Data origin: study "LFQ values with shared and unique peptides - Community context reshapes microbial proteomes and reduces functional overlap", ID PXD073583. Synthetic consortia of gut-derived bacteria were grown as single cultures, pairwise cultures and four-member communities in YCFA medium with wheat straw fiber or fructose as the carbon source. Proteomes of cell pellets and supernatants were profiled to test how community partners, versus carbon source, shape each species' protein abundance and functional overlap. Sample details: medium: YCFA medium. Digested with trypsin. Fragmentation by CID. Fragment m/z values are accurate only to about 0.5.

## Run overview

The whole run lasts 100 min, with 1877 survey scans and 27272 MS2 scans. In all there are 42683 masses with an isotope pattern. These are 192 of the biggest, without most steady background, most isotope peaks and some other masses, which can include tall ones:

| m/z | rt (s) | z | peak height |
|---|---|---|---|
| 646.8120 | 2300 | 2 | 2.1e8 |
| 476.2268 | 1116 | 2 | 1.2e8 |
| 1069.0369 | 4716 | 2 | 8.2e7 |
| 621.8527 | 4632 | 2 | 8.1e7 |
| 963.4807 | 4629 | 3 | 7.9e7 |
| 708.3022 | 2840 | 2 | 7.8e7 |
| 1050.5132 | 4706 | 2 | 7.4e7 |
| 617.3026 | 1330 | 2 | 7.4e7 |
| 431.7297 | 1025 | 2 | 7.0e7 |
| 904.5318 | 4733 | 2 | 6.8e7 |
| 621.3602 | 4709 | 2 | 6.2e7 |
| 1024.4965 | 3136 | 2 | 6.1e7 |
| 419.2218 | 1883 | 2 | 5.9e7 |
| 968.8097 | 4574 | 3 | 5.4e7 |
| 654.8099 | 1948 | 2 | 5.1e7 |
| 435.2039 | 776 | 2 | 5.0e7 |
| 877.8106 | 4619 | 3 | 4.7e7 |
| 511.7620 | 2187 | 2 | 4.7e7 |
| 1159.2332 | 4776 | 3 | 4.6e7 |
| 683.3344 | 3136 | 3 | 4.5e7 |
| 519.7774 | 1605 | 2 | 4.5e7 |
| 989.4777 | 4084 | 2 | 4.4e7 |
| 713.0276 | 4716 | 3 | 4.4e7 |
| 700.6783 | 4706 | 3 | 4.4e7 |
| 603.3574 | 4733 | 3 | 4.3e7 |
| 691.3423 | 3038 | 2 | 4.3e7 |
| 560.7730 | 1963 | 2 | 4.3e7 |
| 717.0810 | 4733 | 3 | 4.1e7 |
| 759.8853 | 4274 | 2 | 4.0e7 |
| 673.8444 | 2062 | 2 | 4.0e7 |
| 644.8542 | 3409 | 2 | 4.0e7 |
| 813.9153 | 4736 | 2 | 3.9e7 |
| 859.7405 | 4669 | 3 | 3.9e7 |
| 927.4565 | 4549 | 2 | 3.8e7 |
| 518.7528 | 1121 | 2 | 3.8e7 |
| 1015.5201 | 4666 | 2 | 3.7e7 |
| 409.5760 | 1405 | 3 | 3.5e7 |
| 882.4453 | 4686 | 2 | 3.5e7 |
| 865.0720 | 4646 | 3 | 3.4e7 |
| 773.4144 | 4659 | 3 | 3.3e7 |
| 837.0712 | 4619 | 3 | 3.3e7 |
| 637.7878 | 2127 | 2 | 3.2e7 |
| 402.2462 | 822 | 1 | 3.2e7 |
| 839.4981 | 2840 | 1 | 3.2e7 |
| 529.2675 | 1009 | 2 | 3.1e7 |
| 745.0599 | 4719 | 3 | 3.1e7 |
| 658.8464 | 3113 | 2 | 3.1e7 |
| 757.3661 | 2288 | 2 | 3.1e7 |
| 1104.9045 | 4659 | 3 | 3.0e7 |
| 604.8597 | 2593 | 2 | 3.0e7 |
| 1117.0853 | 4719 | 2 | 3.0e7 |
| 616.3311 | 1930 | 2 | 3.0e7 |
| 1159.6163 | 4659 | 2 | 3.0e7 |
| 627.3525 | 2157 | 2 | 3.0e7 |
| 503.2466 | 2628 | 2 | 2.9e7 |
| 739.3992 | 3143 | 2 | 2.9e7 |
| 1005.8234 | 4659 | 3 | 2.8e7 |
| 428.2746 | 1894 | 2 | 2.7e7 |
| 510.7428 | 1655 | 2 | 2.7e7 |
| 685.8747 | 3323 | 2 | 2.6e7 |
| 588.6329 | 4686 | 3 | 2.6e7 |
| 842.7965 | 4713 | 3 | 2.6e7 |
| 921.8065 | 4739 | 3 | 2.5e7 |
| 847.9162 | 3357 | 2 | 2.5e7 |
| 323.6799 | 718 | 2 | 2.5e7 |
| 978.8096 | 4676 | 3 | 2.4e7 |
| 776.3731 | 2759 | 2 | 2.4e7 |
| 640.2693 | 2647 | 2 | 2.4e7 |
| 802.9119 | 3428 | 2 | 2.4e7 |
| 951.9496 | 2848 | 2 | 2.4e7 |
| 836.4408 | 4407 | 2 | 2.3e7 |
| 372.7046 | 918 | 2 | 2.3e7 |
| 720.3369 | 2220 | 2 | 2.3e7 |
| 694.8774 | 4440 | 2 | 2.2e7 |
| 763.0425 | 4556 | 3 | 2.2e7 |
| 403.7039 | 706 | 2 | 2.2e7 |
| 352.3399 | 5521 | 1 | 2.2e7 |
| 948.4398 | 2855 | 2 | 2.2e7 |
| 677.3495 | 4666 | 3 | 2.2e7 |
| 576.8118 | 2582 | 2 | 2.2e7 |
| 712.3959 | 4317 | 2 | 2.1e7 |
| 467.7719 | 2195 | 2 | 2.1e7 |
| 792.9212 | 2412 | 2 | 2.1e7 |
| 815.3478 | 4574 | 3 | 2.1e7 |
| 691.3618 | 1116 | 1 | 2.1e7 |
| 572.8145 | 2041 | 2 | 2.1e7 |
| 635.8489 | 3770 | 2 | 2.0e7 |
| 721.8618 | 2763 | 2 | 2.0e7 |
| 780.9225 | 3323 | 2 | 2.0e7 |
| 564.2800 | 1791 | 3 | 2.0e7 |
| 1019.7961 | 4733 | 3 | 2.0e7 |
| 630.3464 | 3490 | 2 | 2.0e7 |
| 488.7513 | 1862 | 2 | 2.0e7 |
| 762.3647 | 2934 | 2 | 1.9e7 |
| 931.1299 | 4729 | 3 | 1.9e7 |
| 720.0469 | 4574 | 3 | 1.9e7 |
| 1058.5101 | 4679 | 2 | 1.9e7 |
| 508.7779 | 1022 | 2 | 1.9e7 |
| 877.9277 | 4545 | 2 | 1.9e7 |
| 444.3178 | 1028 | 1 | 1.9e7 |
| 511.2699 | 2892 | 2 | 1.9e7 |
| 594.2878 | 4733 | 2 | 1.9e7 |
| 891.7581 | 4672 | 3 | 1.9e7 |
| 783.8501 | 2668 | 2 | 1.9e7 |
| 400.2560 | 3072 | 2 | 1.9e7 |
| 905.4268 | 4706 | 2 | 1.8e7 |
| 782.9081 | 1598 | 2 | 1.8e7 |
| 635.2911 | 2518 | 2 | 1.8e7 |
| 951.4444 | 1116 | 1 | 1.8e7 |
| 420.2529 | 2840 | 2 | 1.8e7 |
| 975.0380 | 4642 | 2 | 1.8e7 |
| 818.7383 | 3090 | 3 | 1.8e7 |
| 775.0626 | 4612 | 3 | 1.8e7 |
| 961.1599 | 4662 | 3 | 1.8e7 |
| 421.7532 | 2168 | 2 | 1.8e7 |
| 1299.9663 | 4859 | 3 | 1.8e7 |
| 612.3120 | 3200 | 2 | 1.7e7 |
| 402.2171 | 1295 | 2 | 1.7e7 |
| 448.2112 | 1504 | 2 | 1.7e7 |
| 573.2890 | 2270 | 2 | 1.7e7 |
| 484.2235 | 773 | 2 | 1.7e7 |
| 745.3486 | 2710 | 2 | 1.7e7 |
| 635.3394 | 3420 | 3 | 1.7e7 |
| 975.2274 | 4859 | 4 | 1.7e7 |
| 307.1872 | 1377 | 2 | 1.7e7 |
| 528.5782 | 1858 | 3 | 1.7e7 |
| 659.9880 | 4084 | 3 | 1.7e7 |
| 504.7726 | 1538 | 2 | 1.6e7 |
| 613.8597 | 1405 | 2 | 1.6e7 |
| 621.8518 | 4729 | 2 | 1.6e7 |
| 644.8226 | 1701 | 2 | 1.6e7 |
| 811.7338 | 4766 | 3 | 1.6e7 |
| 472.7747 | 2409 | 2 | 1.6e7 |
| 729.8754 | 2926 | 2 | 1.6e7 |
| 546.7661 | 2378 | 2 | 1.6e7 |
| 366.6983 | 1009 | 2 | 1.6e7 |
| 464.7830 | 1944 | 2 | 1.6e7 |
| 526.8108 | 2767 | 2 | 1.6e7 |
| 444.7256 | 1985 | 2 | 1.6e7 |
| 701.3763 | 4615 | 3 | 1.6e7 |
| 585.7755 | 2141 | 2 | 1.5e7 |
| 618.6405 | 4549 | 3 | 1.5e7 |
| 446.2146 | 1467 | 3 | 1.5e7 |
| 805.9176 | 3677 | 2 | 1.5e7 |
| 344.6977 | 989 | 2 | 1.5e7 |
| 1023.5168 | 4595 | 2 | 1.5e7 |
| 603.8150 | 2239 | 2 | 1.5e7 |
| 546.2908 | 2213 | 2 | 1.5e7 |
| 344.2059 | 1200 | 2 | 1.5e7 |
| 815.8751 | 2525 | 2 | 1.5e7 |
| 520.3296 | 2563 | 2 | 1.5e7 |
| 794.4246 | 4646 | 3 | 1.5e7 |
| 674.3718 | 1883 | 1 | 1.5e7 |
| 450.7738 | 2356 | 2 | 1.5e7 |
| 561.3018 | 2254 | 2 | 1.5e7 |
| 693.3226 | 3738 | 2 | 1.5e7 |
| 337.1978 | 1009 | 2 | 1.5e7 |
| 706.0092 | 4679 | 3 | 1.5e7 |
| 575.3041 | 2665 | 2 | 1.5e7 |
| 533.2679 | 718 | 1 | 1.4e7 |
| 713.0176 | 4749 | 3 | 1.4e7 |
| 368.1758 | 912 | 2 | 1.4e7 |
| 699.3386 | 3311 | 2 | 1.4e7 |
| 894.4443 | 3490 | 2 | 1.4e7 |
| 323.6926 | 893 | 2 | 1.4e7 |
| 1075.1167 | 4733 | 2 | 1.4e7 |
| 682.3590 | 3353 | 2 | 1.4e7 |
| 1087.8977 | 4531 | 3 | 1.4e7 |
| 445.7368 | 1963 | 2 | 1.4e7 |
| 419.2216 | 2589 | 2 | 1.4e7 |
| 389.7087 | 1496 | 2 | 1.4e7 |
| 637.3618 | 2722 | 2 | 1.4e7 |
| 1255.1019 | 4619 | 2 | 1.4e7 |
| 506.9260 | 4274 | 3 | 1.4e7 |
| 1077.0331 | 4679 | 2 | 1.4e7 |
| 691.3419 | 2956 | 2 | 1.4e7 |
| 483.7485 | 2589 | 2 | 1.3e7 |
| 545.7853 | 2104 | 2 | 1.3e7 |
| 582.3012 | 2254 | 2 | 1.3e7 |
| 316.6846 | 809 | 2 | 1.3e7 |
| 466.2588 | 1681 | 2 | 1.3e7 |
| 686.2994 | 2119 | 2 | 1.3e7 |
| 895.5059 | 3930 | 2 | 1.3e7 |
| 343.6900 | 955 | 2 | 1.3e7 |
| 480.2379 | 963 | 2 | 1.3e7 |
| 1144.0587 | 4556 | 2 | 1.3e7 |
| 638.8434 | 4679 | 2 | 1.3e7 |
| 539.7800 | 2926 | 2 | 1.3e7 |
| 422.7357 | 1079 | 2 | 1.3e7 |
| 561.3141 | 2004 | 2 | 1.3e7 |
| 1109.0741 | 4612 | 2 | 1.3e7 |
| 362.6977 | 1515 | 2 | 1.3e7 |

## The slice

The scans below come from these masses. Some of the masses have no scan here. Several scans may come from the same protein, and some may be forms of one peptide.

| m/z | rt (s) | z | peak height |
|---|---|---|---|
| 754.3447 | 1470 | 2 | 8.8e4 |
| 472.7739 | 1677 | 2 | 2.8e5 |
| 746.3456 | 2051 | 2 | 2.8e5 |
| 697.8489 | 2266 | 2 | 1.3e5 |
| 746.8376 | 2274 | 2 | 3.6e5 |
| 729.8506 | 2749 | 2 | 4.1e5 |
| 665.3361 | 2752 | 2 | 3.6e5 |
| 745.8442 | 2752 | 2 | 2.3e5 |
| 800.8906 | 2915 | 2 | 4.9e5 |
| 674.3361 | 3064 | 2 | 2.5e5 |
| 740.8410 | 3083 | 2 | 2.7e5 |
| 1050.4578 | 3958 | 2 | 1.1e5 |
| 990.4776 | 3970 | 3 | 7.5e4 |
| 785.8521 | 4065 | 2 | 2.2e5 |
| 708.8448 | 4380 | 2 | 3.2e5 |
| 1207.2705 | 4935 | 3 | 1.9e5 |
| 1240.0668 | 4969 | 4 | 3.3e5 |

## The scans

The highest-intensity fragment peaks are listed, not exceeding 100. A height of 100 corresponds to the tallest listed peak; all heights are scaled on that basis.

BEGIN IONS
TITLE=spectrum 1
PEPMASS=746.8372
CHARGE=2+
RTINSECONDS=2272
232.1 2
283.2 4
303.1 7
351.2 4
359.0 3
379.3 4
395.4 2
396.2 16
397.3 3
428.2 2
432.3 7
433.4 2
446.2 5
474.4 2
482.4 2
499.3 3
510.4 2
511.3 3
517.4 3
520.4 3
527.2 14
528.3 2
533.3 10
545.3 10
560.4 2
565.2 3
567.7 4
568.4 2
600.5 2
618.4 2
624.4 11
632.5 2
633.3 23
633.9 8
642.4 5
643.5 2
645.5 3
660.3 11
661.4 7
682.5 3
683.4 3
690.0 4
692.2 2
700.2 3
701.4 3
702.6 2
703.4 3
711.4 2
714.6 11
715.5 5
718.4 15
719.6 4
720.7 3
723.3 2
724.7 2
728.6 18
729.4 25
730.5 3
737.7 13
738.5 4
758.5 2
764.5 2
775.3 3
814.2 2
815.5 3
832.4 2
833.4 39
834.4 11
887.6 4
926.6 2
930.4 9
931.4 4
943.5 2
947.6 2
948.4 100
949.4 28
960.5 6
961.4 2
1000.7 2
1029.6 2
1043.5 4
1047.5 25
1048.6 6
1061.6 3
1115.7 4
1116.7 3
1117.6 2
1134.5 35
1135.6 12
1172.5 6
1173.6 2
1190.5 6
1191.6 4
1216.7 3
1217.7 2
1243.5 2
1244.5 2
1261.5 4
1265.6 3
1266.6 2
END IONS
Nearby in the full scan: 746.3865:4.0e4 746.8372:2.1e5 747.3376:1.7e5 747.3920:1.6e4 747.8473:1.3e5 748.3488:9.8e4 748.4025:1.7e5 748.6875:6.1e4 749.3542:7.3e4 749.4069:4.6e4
Proposed peptide: GGIMSVDN(deam)GQTEAGR
Reliability: 0.99
Fragment matches: 232.1 is y2, 303.1 is y3, 432.3 is y4, 533.3 is y5, 661.4 is y6, 718.4 is y7, 833.4 is y8, 948.4 is y9, 1047.5 is y10, 1134.5 is y11, 1265.6 is y12, 633.3 is y12(2+), 446.2 is b5, 545.3 is b6, 660.3 is b7, 775.3 is b8, 832.4 is b9, 960.5 is b10, 1061.6 is b11, 1190.5 is b12, 1261.5 is b13, 701.4 is y7-17, 930.4 is y9-18, 1029.6 is y10-18, 624.4 is y12-18(2+), 428.2 is b5-18, 527.2 is b6-18, 642.4 is b7-18, 943.5 is b10-17, 1043.5 is b11-18, 1172.5 is b12-18, 517.4 is a6, 737.7 is p-18(2+), 433.4 is y4 isotope, 528.3 is b6-18 isotope, 643.5 is b7-18 isotope, 719.6 is y7 isotope, 834.4 is y8 isotope, 949.4 is y9 isotope, 961.4 is b10 isotope, 1048.6 is y10 isotope, 1135.6 is y11 isotope, 1191.6 is b12 isotope, 1266.6 is y12 isotope

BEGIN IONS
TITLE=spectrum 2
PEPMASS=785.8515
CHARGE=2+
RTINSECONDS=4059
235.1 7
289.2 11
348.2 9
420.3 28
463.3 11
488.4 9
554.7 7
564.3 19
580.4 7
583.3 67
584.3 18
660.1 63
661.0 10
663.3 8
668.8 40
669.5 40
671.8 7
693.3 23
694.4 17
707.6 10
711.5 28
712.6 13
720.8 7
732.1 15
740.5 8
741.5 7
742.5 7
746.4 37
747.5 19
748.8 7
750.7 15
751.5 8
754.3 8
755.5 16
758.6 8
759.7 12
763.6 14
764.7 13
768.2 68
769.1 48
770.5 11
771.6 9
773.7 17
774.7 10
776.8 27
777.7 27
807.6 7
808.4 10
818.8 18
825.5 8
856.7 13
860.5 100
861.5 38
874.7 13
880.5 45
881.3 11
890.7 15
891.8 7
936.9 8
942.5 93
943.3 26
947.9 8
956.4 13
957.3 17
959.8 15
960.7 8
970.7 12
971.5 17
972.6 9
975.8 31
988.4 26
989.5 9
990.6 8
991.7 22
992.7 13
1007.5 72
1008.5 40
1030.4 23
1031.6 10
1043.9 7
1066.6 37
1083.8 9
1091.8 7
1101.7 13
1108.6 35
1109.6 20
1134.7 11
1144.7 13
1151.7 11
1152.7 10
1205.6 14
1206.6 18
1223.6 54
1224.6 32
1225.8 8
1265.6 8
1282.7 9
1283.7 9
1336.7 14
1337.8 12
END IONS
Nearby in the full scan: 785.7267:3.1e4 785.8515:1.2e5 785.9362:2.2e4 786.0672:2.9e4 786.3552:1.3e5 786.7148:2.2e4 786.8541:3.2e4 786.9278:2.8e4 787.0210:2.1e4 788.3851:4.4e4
Proposed peptide: AYLDTFNYYMNR
Reliability: 0.99
Fragment matches: 289.2 is y2, 420.3 is y3, 583.3 is y4, 746.4 is y5, 860.5 is y6, 1007.5 is y7, 1108.6 is y8, 554.7 is y8(2+), 1223.6 is y9, 1336.7 is y10, 668.8 is y10(2+), 235.1 is b2, 348.2 is b3, 463.3 is b4, 564.3 is b5, 711.5 is b6, 825.5 is b7, 988.4 is b8, 1151.7 is b9, 1282.7 is b10, 1205.6 is y9-18, 1206.6 is y9-17, 807.6 is b7-18, 808.4 is b7-17, 971.5 is b8-17, 1265.6 is b10-17, 776.8 is p-18(2+), 584.3 is y4 isotope, 712.6 is b6 isotope, 747.5 is y5 isotope, 861.5 is y6 isotope, 972.6 is b8-17 isotope, 989.5 is b8 isotope, 1008.5 is y7 isotope, 1109.6 is y8 isotope, 1152.7 is b9 isotope, 1224.6 is y9 isotope, 1337.8 is y10 isotope

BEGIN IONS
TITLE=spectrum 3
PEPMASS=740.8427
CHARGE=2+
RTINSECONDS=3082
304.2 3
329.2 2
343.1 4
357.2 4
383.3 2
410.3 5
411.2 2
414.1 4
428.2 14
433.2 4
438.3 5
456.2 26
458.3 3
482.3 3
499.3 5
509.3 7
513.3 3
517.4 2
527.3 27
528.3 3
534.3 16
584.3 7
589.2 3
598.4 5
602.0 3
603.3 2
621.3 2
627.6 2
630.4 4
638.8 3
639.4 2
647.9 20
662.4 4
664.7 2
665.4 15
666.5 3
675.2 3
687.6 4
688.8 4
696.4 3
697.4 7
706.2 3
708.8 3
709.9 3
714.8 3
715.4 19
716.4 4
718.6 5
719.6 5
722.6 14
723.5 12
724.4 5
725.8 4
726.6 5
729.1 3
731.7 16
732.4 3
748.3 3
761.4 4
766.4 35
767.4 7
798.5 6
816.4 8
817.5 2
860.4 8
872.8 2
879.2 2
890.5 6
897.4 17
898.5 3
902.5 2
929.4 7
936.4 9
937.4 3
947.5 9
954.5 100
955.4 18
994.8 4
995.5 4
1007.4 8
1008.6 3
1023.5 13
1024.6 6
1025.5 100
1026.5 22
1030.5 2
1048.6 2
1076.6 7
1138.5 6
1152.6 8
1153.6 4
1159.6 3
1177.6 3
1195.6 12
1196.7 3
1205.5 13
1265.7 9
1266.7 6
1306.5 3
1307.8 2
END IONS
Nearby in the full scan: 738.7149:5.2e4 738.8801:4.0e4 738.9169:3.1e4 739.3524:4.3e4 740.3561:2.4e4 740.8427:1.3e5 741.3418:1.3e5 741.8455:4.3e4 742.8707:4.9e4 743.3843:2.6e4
Proposed peptide: ADVGIAGMTMTEER
Reliability: 0.99
Fragment matches: 304.2 is y2, 433.2 is y3, 534.3 is y4, 665.4 is y5, 766.4 is y6, 897.4 is y7, 954.5 is y8, 1025.5 is y9, 1138.5 is y10, 1195.6 is y11, 647.9 is y12(2+), 343.1 is b4, 456.2 is b5, 527.3 is b6, 584.3 is b7, 715.4 is b8, 816.4 is b9, 947.5 is b10, 1048.6 is b11, 1306.5 is b13, 936.4 is y8-18, 1007.4 is y9-18, 438.3 is b5-18, 509.3 is b6-18, 697.4 is b8-18, 798.5 is b9-18, 929.4 is b10-18, 1030.5 is b11-18, 1159.6 is b12-18, 428.2 is a5, 499.3 is a6, 731.7 is p-18(2+), 528.3 is b6 isotope, 666.5 is y5 isotope, 716.4 is b8 isotope, 767.4 is y6 isotope, 817.5 is b9 isotope, 898.5 is y7 isotope, 955.4 is y8 isotope, 1008.6 is y9-18 isotope, 1026.5 is y9 isotope, 1196.7 is y11 isotope

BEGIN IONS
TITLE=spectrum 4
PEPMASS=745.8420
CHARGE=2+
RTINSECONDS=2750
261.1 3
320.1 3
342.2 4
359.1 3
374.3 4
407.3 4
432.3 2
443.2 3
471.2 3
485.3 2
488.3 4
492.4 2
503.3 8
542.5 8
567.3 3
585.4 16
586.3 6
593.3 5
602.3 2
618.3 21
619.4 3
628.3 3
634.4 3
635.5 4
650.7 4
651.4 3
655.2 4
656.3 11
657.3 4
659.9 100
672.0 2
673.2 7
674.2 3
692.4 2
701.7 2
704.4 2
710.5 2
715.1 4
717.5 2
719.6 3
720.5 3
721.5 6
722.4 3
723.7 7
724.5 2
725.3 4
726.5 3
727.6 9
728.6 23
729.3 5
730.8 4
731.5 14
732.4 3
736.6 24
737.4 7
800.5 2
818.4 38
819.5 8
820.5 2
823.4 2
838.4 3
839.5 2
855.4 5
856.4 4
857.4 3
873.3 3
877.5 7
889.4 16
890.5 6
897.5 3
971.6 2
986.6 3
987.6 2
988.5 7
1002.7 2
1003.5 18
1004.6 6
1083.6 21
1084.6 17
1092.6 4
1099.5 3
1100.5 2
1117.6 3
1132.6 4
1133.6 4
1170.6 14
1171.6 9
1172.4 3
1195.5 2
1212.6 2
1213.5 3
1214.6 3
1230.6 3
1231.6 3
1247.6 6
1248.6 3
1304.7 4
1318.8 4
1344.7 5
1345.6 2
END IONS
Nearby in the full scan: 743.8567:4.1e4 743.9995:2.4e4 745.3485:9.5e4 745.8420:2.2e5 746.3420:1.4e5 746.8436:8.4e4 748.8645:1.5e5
Proposed peptide: WGDENASIDEINK
Reliability: 0.99
Fragment matches: 374.3 is y3, 503.3 is y4, 618.3 is y5, 731.5 is y6, 818.4 is y7, 889.4 is y8, 1003.5 is y9, 1132.6 is y10, 1247.6 is y11, 1304.7 is y12, 359.1 is b3, 488.3 is b4, 602.3 is b5, 673.2 is b6, 988.5 is b9, 1117.6 is b10, 1344.7 is b12, 485.3 is y4-18, 800.5 is y7-18, 655.2 is b6-18, 656.3 is b6-17, 855.4 is b8-18, 1099.5 is b10-18, 1212.6 is b11-18, 1213.5 is b11-17, 736.6 is p-18(2+), 619.4 is y5 isotope, 657.3 is b6-17 isotope, 674.2 is b6 isotope, 732.4 is y6 isotope, 819.5 is y7 isotope, 890.5 is y8 isotope, 1004.6 is y9 isotope, 1133.6 is y10 isotope, 1248.6 is y11 isotope, 1345.6 is b12 isotope

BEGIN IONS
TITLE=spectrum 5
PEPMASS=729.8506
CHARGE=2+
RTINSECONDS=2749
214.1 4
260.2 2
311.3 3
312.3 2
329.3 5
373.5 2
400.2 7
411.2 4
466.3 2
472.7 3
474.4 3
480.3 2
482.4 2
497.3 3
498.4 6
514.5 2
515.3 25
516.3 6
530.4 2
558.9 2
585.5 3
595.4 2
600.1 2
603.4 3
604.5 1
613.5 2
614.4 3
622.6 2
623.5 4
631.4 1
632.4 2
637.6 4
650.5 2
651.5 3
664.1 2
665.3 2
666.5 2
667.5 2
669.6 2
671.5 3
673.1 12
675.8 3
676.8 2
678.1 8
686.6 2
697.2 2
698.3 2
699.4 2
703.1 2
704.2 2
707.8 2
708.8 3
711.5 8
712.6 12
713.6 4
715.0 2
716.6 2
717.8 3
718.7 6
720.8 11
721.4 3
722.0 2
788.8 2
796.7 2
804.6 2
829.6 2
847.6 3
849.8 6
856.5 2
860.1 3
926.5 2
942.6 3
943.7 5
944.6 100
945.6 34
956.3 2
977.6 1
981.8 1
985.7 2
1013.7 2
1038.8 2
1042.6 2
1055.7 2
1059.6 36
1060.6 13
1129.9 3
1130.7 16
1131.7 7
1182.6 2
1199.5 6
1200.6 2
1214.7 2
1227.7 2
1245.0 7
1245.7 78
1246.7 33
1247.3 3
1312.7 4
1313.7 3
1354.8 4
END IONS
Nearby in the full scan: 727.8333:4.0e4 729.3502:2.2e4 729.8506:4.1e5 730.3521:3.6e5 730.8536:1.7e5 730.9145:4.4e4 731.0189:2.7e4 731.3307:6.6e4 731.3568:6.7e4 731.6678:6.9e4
Proposed peptide: NVDADPEDETILK
Reliability: 0.99
Fragment matches: 474.4 is y4, 603.4 is y5, 847.6 is y7, 944.6 is y8, 1059.6 is y9, 530.4 is y9(2+), 1130.7 is y10, 1245.7 is y11, 623.5 is y11(2+), 673.1 is y12(2+), 214.1 is b2, 329.3 is b3, 400.2 is b4, 515.3 is b5, 856.5 is b8, 1199.5 is b11, 1312.7 is b12, 585.5 is y5-18, 829.6 is y7-18, 311.3 is b3-18, 497.3 is b5-18, 498.4 is b5-17, 595.4 is b6-17, 720.8 is p-18(2+), 516.3 is b5 isotope, 604.5 is y5 isotope, 945.6 is y8 isotope, 1060.6 is y9 isotope, 1131.7 is y10 isotope, 1200.6 is b11 isotope, 1246.7 is y11 isotope, 1313.7 is b12 isotope

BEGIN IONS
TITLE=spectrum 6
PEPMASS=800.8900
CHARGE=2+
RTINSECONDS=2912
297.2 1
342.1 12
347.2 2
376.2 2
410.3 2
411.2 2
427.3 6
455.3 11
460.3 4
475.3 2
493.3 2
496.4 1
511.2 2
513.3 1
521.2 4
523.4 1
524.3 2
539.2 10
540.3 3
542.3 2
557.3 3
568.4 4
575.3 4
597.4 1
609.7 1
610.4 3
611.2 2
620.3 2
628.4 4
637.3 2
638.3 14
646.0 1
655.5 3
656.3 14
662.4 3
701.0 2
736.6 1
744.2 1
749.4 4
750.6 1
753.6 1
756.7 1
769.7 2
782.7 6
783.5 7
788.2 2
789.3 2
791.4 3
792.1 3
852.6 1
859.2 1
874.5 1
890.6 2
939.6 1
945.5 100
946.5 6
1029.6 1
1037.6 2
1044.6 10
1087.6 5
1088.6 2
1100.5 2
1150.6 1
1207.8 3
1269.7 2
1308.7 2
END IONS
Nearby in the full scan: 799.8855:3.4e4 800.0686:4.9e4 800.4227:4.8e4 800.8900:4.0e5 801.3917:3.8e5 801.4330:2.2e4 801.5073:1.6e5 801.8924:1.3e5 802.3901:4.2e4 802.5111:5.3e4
Proposed peptide: EYTYVPVSGEELSK
Reliability: 0.99
Fragment matches: 662.4 is y6, 749.4 is y7, 945.5 is y9, 1044.6 is y10, 1207.8 is y11, 1308.7 is y12, 557.3 is b4, 656.3 is b5, 539.2 is b4-18, 638.3 is b5-18, 628.4 is a5, 540.3 is b4-18 isotope, 946.5 is y9 isotope

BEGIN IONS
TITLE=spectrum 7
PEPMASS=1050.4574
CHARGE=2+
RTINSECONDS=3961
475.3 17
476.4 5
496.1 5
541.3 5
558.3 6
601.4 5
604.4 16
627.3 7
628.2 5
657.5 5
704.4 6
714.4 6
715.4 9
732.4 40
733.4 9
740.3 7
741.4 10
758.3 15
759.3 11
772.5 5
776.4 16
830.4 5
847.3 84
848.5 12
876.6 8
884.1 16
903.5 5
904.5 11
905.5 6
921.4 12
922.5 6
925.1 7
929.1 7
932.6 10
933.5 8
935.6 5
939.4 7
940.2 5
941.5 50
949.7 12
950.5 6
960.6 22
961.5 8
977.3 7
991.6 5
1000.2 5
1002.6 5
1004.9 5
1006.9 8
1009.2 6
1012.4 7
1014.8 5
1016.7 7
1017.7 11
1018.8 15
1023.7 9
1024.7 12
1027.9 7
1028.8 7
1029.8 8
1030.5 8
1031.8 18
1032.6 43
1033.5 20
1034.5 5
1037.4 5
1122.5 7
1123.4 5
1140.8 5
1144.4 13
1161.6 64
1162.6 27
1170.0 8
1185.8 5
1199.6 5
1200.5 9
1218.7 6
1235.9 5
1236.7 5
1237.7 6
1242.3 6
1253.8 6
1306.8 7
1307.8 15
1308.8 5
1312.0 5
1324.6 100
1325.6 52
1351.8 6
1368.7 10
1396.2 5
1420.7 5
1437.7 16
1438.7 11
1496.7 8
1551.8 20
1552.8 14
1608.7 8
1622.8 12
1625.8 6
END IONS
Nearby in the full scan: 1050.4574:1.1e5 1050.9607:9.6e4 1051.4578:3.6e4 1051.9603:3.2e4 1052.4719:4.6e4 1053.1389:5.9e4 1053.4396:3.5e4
Proposed peptide: SMN(deam)GSANIYNSIDQEWNR
Reliability: 0.90
Fragment matches: 475.3 is y3, 604.4 is y4, 732.4 is y5, 847.3 is y6, 960.6 is y7, 1161.6 is y9, 1324.6 is y10, 1437.7 is y11, 1551.8 is y12, 1622.8 is y13, 884.1 is y15(2+), 941.5 is y16(2+), 776.4 is b8, 939.4 is b9, 1368.7 is b13, 1496.7 is b14, 1625.8 is b15, 714.4 is y5-18, 715.4 is y5-17, 830.4 is y6-17, 1030.5 is y8-17, 1420.7 is y11-17, 932.6 is y16-18(2+), 758.3 is b8-18, 921.4 is b9-18, 1122.5 is b11-18, 1608.7 is b15-17, 476.4 is y3 isotope, 733.4 is y5 isotope, 848.5 is y6 isotope, 961.5 is y7 isotope, 1162.6 is y9 isotope, 1325.6 is y10 isotope, 1438.7 is y11 isotope, 1552.8 is y12 isotope

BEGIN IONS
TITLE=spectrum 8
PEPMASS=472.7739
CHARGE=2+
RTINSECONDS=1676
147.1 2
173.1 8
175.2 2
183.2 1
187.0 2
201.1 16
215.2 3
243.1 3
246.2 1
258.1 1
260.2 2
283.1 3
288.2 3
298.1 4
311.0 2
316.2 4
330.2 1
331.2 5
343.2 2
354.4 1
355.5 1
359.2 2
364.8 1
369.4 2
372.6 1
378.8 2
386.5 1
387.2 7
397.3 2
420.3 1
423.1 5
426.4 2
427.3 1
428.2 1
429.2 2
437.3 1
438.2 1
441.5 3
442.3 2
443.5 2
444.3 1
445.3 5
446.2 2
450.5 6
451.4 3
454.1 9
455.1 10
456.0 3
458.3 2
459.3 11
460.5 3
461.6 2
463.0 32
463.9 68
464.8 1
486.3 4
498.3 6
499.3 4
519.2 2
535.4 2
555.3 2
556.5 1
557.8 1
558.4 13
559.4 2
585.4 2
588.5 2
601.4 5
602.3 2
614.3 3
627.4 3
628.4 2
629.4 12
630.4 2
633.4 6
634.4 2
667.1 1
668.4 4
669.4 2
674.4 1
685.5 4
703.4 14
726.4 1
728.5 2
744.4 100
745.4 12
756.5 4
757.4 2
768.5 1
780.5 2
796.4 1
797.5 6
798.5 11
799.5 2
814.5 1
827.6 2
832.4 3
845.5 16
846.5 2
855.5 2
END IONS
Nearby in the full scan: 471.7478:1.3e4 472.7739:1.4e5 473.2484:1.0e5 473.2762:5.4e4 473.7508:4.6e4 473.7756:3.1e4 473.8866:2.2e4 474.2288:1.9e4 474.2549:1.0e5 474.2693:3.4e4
Proposed peptide: VTDAVQALK
Reliability: 0.99
Fragment matches: 147.1 is y1, 260.2 is y2, 331.2 is y3, 459.3 is y4, 558.4 is y5, 629.4 is y6, 744.4 is y7, 845.5 is y8, 201.1 is b2, 316.2 is b3, 387.2 is b4, 486.3 is b5, 614.3 is b6, 685.5 is b7, 798.5 is b8, 298.1 is b3-18, 668.4 is b7-17, 173.1 is a2, 288.2 is a3, 463.9 is p-18(2+), 460.5 is y4 isotope, 559.4 is y5 isotope, 630.4 is y6 isotope, 669.4 is b7-17 isotope, 745.4 is y7 isotope, 799.5 is b8 isotope, 846.5 is y8 isotope

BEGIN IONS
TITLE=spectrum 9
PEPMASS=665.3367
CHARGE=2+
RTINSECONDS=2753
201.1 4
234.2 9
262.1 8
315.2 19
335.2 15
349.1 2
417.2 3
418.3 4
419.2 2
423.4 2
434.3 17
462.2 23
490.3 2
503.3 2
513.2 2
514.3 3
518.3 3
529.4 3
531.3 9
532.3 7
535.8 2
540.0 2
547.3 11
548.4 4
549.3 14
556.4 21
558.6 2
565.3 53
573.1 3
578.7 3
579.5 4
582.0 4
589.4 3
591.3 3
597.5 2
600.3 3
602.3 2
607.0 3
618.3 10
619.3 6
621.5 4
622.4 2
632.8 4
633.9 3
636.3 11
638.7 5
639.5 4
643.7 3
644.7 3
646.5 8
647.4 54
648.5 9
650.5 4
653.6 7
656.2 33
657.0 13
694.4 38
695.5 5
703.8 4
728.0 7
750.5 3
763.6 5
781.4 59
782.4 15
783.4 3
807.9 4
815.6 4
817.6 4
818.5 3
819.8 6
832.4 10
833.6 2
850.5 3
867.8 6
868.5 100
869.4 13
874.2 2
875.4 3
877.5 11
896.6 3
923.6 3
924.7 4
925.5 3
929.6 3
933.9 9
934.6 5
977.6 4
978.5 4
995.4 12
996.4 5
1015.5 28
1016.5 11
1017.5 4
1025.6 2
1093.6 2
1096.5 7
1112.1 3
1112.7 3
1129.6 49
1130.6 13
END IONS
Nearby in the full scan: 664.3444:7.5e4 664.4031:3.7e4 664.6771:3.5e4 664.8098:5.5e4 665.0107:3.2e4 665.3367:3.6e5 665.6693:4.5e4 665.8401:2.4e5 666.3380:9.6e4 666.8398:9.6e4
Proposed peptide: SINFSSPYVTSK
Reliability: 0.99
Fragment matches: 234.2 is y2, 335.2 is y3, 434.3 is y4, 597.5 is y5, 694.4 is y6, 781.4 is y7, 868.5 is y8, 1015.5 is y9, 1129.6 is y10, 565.3 is y10(2+), 201.1 is b2, 315.2 is b3, 462.2 is b4, 549.3 is b5, 636.3 is b6, 995.4 is b9, 1096.5 is b10, 417.2 is y4-17, 850.5 is y8-18, 556.4 is y10-18(2+), 531.3 is b5-18, 618.3 is b6-18, 656.2 is p-18(2+), 695.5 is y6 isotope, 782.4 is y7 isotope, 869.4 is y8 isotope, 996.4 is b9 isotope, 1016.5 is y9 isotope, 1130.6 is y10 isotope

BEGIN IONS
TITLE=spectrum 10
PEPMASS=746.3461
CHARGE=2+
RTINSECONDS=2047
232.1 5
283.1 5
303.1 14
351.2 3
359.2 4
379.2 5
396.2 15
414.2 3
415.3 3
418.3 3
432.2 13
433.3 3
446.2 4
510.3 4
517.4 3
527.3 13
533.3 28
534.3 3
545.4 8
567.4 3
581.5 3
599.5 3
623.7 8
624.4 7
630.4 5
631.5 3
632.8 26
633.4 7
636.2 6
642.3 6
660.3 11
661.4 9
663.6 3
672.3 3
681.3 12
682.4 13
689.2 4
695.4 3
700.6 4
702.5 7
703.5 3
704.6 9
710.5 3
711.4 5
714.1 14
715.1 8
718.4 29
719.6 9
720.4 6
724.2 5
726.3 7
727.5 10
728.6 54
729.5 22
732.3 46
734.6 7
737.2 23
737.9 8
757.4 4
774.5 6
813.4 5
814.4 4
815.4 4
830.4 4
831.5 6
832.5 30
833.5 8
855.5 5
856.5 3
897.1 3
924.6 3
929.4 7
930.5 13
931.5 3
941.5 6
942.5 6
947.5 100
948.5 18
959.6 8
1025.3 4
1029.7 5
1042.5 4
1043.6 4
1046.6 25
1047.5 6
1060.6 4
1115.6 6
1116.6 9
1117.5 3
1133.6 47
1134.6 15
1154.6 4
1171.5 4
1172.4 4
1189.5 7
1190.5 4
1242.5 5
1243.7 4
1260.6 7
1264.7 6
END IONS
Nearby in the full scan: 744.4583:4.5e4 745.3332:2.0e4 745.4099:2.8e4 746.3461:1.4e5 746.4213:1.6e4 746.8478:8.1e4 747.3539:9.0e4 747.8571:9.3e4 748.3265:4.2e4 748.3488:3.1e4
Compared with scan 1, the neutral mass is about 0.98 Da lighter. Recurring here: that scan's b6, b7, y2, y3, y4, y5, y6 and y7.
Proposed peptide: GGIMSVDNGQTEAGR
Reliability: 0.99
Fragment matches: 232.1 is y2, 303.1 is y3, 432.2 is y4, 533.3 is y5, 661.4 is y6, 718.4 is y7, 832.5 is y8, 947.5 is y9, 1046.6 is y10, 1133.6 is y11, 632.8 is y12(2+), 359.2 is b4, 446.2 is b5, 545.4 is b6, 660.3 is b7, 774.5 is b8, 831.5 is b9, 959.6 is b10, 1060.6 is b11, 1189.5 is b12, 1260.6 is b13, 929.4 is y9-18, 930.5 is y9-17, 1115.6 is y11-18, 1116.6 is y11-17, 527.3 is b6-18, 642.3 is b7-18, 757.4 is b8-17, 813.4 is b9-18, 941.5 is b10-18, 1042.5 is b11-18, 1171.5 is b12-18, 1172.4 is b12-17, 1242.5 is b13-18, 418.3 is a5, 517.4 is a6, 737.2 is p-18(2+), 433.3 is y4 isotope, 534.3 is y5 isotope, 719.6 is y7 isotope, 833.5 is y8 isotope, 948.5 is y9 isotope, 1047.5 is y10 isotope, 1117.5 is y11-17 isotope, 1134.6 is y11 isotope, 1190.5 is b12 isotope

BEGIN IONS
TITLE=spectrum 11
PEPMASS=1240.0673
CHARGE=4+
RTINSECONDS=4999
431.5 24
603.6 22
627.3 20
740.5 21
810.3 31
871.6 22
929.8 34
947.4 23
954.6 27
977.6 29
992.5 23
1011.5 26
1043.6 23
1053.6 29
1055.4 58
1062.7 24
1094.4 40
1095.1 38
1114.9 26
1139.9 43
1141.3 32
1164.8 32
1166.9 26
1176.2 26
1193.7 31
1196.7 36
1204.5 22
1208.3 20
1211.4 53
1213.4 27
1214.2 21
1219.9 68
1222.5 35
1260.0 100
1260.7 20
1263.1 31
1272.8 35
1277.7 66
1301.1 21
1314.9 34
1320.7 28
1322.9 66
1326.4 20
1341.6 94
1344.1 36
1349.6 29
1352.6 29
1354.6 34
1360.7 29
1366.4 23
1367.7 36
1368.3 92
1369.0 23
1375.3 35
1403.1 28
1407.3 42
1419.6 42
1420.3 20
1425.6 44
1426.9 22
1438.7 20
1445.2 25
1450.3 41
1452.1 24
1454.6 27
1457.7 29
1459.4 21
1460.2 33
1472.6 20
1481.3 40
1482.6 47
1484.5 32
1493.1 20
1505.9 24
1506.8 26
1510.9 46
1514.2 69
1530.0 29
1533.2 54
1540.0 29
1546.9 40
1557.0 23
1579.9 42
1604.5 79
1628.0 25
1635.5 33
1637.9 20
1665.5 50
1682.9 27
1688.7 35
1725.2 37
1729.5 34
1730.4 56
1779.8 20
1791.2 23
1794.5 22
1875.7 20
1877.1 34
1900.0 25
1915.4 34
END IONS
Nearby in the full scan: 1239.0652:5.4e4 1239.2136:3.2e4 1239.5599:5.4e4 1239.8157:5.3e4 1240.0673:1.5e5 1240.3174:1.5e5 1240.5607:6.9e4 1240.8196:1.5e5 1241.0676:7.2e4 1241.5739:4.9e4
Proposed peptide: not identified

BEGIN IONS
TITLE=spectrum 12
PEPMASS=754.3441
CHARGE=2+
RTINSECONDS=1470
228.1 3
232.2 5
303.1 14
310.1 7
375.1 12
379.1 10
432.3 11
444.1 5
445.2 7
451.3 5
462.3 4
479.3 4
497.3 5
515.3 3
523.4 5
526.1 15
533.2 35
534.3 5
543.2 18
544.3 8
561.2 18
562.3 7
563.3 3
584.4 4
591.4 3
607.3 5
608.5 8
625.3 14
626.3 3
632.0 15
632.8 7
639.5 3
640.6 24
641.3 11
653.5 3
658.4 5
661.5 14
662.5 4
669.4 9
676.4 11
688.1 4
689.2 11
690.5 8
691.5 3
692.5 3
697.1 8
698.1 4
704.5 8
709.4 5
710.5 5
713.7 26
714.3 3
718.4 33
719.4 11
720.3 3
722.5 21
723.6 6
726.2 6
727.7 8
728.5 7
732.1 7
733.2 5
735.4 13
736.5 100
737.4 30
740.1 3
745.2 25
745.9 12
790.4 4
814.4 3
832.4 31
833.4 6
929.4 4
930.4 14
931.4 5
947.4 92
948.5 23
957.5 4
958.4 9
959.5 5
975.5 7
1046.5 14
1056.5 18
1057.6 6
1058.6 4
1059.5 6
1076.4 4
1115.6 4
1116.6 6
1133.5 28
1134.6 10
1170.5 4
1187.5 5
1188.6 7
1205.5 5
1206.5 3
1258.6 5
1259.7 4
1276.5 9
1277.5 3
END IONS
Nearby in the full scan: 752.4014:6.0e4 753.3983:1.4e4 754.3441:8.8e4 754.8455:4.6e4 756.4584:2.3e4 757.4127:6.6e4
Relative to scan 10, this peptide measures about 16.00 Da heavier. The peaks in common include that scan's y4, y5, y6, y7, y8, y9, y10 and y11. Moved by the same mass: scan 10's b4 to 375.1, b5 to 462.3, b6 to 561.2, b7 to 676.4, b8 to 790.4.
Proposed peptide: GGIM(ox)SVDNGQTEAGR
Reliability: 0.99
Fragment matches: 232.2 is y2, 303.1 is y3, 432.3 is y4, 533.2 is y5, 661.5 is y6, 718.4 is y7, 832.4 is y8, 947.4 is y9, 1046.5 is y10, 1133.5 is y11, 641.3 is y12(2+), 228.1 is b3, 375.1 is b4, 462.3 is b5, 561.2 is b6, 676.4 is b7, 790.4 is b8, 975.5 is b10, 1076.4 is b11, 1205.5 is b12, 1276.5 is b13, 814.4 is y8-18, 929.4 is y9-18, 930.4 is y9-17, 1115.6 is y11-18, 444.1 is b5-18, 543.2 is b6-18, 957.5 is b10-18, 958.4 is b10-17, 1059.5 is b11-17, 1187.5 is b12-18, 1188.6 is b12-17, 1258.6 is b13-18, 745.2 is p-18(2+), 534.3 is y5 isotope, 544.3 is b6-18 isotope, 562.3 is b6 isotope, 662.5 is y6 isotope, 719.4 is y7 isotope, 833.4 is y8 isotope, 931.4 is y9-17 isotope, 948.5 is y9 isotope, 959.5 is b10-17 isotope, 1134.6 is y11 isotope, 1206.5 is b12 isotope, 1259.7 is b13-18 isotope, 1277.5 is b13 isotope

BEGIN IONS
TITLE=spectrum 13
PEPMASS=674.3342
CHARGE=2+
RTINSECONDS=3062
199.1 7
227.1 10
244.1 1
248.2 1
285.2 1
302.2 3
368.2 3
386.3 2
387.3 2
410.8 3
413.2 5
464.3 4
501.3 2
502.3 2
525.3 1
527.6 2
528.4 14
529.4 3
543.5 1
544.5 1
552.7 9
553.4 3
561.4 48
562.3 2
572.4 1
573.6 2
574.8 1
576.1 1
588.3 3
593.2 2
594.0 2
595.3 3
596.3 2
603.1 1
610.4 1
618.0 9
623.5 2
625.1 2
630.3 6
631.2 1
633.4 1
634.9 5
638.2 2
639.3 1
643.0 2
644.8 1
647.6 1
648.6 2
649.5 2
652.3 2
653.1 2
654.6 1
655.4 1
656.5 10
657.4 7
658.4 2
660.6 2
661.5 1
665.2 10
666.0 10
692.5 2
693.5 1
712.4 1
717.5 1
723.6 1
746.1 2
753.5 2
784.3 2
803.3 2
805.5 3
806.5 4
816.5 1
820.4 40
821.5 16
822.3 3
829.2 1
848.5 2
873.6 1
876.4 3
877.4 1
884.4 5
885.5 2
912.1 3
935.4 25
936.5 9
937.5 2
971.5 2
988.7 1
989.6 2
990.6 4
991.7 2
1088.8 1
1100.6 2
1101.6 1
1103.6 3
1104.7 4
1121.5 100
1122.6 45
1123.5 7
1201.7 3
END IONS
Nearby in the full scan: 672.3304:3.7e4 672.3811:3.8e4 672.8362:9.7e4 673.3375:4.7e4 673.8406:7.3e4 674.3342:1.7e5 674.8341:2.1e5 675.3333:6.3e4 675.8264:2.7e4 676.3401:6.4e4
Proposed peptide: IIWDPQMSETK
Reliability: 0.99
Fragment matches: 464.3 is y4, 595.3 is y5, 820.4 is y7, 410.8 is y7(2+), 935.4 is y8, 1121.5 is y9, 561.4 is y9(2+), 618.0 is y10(2+), 227.1 is b2, 413.2 is b3, 528.4 is b4, 884.4 is b7, 1201.7 is b10, 1103.6 is y9-18, 665.2 is p-18(2+), 529.4 is b4 isotope, 821.5 is y7 isotope, 885.5 is b7 isotope, 936.5 is y8 isotope, 1122.6 is y9 isotope

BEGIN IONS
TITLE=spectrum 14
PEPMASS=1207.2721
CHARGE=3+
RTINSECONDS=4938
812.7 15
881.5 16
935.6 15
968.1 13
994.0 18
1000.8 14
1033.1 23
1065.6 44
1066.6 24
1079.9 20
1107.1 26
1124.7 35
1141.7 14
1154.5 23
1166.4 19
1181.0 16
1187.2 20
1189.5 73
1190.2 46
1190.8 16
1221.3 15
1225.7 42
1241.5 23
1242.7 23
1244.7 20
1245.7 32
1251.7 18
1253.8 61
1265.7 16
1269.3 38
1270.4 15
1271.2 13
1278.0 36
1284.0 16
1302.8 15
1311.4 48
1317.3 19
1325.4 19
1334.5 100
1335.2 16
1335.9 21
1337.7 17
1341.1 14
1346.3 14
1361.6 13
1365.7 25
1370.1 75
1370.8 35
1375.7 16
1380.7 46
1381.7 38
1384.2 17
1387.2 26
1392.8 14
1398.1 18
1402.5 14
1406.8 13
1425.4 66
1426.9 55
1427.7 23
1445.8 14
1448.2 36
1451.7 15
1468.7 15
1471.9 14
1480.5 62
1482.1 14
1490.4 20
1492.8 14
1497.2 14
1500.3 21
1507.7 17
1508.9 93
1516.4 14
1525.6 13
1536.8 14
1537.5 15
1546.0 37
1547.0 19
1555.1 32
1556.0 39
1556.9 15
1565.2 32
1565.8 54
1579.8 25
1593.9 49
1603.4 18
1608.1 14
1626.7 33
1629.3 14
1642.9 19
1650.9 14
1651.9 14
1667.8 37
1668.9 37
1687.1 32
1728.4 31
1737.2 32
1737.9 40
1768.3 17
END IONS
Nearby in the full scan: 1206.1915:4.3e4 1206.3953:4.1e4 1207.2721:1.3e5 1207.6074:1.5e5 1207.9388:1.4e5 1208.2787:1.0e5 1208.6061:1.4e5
Proposed peptide: DNDALLEDIN(deam)GALAELQADGTVDSIIANYIGDATK
Reliability: 0.70
Alternatives: DN(deam)DALLEDINGALAELQADGTVDSIIANYIGDATK, probability 0.10; another sequence or form, probability 0.20
Fragment matches under the best match: 881.5 is y8, 1065.6 is y10, 1265.7 is y12, 1380.7 is y13, 1033.1 is y20(2+), 1253.8 is y25(2+), 1311.4 is y26(2+), 1425.4 is y28(2+), 1242.7 is b12, 1426.9 is b14, 1370.1 is b27(2+), 1508.9 is b29(2+), 1565.2 is b30(2+), 1593.9 is b31(2+), 1687.1 is b33(2+), 935.6 is y9-17, 1337.7 is b13-18, 1650.9 is b16-18, 1269.3 is b25-18(2+), 1066.6 is y10 isotope, 1381.7 is y13 isotope, 1427.7 is b14 isotope, 1651.9 is b16-18 isotope

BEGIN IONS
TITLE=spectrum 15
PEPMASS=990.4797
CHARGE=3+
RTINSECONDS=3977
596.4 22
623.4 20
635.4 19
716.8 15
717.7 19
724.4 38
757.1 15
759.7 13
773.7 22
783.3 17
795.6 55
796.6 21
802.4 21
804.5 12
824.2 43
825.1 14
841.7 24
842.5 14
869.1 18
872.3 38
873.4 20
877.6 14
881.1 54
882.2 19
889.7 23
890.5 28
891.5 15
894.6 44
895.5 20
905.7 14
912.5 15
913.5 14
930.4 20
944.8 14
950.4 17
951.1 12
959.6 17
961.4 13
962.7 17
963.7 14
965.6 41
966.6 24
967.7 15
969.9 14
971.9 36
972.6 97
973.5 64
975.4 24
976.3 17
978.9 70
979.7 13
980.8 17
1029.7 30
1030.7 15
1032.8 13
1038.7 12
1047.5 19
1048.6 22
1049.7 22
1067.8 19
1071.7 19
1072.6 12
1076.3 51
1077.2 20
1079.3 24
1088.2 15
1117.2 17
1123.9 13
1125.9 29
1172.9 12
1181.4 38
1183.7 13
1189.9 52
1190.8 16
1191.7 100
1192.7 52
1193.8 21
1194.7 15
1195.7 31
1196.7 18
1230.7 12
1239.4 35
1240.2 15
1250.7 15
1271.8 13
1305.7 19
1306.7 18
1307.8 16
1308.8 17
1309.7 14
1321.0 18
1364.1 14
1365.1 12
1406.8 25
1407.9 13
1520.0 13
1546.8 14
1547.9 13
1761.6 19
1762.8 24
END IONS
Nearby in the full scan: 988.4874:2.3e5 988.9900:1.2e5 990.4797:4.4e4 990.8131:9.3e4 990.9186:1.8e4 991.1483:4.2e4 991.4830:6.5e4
Proposed peptide: QGGSYVQVSDEHYITNPEAVATFTSIR
Reliability: 0.99
Fragment matches: 623.4 is y5, 724.4 is y6, 795.6 is y7, 894.6 is y8, 965.6 is y9, 1191.7 is y11, 596.4 is y11(2+), 1305.7 is y12, 1406.8 is y13, 1520.0 is y14, 975.4 is y17(2+), 1032.8 is y18(2+), 1076.3 is y19(2+), 1189.9 is y21(2+), 1239.4 is y22(2+), 1038.7 is b19(2+), 1088.2 is b20(2+), 877.6 is y8-17, 1029.7 is b19-18(2+), 881.1 is y23(3+) or b16-18(2+), 796.6 is y7 isotope, 895.5 is y8 isotope, 966.6 is y9 isotope, 1192.7 is y11 isotope, 1306.7 is y12 isotope, 1407.9 is y13 isotope

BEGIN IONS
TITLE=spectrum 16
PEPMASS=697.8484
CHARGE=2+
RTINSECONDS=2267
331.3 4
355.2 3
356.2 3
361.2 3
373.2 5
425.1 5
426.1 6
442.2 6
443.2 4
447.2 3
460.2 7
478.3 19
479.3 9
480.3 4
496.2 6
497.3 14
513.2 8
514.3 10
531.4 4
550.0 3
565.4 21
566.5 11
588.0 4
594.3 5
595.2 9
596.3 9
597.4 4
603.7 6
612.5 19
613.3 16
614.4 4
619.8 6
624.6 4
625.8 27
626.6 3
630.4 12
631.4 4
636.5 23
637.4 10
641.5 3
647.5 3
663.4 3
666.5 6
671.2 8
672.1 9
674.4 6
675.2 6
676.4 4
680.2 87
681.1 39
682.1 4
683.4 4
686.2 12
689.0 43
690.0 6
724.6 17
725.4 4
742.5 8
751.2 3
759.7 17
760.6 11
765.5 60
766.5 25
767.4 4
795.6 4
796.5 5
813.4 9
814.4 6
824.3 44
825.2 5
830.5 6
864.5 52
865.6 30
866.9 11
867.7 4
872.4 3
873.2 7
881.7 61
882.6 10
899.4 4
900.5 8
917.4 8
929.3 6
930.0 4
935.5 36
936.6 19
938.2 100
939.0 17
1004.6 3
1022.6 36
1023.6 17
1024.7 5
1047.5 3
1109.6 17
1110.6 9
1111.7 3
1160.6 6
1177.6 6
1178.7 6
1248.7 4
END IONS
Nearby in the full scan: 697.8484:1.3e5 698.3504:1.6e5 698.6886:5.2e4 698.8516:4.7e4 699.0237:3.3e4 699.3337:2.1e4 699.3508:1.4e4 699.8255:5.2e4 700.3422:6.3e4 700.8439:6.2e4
Proposed peptide: GNNSSAVEASFIAK
Reliability: 0.98
Fragment matches: 331.3 is y3, 478.3 is y4, 565.4 is y5, 636.5 is y6, 765.5 is y7, 864.5 is y8, 935.5 is y9, 1022.6 is y10, 1109.6 is y11, 373.2 is b4, 460.2 is b5, 531.4 is b6, 630.4 is b7, 830.5 is b9, 917.4 is b10, 1177.6 is b12, 1248.7 is b13, 1004.6 is y10-18, 355.2 is b4-18, 442.2 is b5-18, 513.2 is b6-18, 514.3 is b6-17, 813.4 is b9-17, 899.4 is b10-18, 900.5 is b10-17, 1047.5 is b11-17, 1160.6 is b12-17, 612.5 is y12(2+) or b7-18, 689.0 is p-18(2+), 631.4 is b7 isotope, 637.4 is y6 isotope, 766.5 is y7 isotope, 814.4 is b9-17 isotope, 865.6 is y8 isotope, 936.6 is y9 isotope, 1023.6 is y10 isotope, 1110.6 is y11 isotope

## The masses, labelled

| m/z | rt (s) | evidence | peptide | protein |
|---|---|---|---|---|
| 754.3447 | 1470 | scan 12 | GGIM(ox)SVDNGQTEAGR | Polar amino acid transport system substrate-binding protein (A0A1M6FUS4) |
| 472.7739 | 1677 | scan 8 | VTDAVQALK | Polar amino acid transport system substrate-binding protein (A0A1M6FUS4) |
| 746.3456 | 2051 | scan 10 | GGIMSVDNGQTEAGR | Polar amino acid transport system substrate-binding protein (A0A1M6FUS4) |
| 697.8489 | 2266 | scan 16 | GNNSSAVEASFIAK | Polar amino acid transport system substrate-binding protein (A0A1M6FUS4) |
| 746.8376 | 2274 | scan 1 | GGIMSVDN(deam)GQTEAGR | Polar amino acid transport system substrate-binding protein (A0A1M6FUS4) |
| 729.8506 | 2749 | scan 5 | NVDADPEDETILK | Glycosyl transferase family 2 (A0A1M6G7I7) |
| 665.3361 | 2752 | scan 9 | SINFSSPYVTSK | Polar amino acid transport system substrate-binding protein (A0A1M6FUS4) |
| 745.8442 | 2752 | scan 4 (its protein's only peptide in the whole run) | WGDENASIDEINK | ABC-type multidrug transport system, ATPase and permease component (A0A1M6G6D9) (rests on one peptide) |
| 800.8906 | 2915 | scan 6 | EYTYVPVSGEELSK | Glycosyl transferase family 2 (A0A1M6G7I7) |
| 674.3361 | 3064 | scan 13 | IIWDPQMSETK | Glycosyl transferase family 2 (A0A1M6G7I7) |
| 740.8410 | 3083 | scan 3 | ADVGIAGMTMTEER | Polar amino acid transport system substrate-binding protein (A0A1M6FUS4) |
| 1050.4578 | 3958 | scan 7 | SMN(deam)GSANIYNSIDQEWNR | DUF5722 domain-containing protein (A0A1M6EJ03) |
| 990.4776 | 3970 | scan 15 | QGGSYVQVSDEHYITNPEAVATFTSIR | DUF5722 domain-containing protein (A0A1M6EJ03) |
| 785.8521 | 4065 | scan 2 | AYLDTFNYYMNR | DUF5722 domain-containing protein (A0A1M6EJ03) |
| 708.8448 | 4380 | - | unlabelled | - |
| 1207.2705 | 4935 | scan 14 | DNDALLEDIN(deam)GALAELQADGTVDSIIANYIGDATK (uncertain) | Polar amino acid transport system substrate-binding protein (A0A1M6FUS4), if the peptide is right |
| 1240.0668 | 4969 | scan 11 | unlabelled | - |

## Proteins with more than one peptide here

- Scans 1, 3, 8, 9, 10, 12 and 16: 5 peptides of Polar amino acid transport system substrate-binding protein (SAMN02745229_03975, A0A1M6FUS4, Butyrivibrio fibrisolvens). These scans cover residues 70-78, 230-243, 246-257, 264-277 and 389-403 of its 499 residues. Scan 14 may belong here too.
- Scans 2, 7 and 15: 3 peptides of DUF5722 domain-containing protein (SAMN02745229_03740, A0A1M6EJ03, Butyrivibrio fibrisolvens). These scans cover residues 125-151, 341-358 and 369-380 of its 558 residues.
- Scans 5, 6 and 13: 3 peptides of Glycosyl transferase family 2 (SAMN02745229_04040, A0A1M6G7I7, Butyrivibrio fibrisolvens). These scans cover residues 34-47, 424-436 and 471-481 of its 482 residues.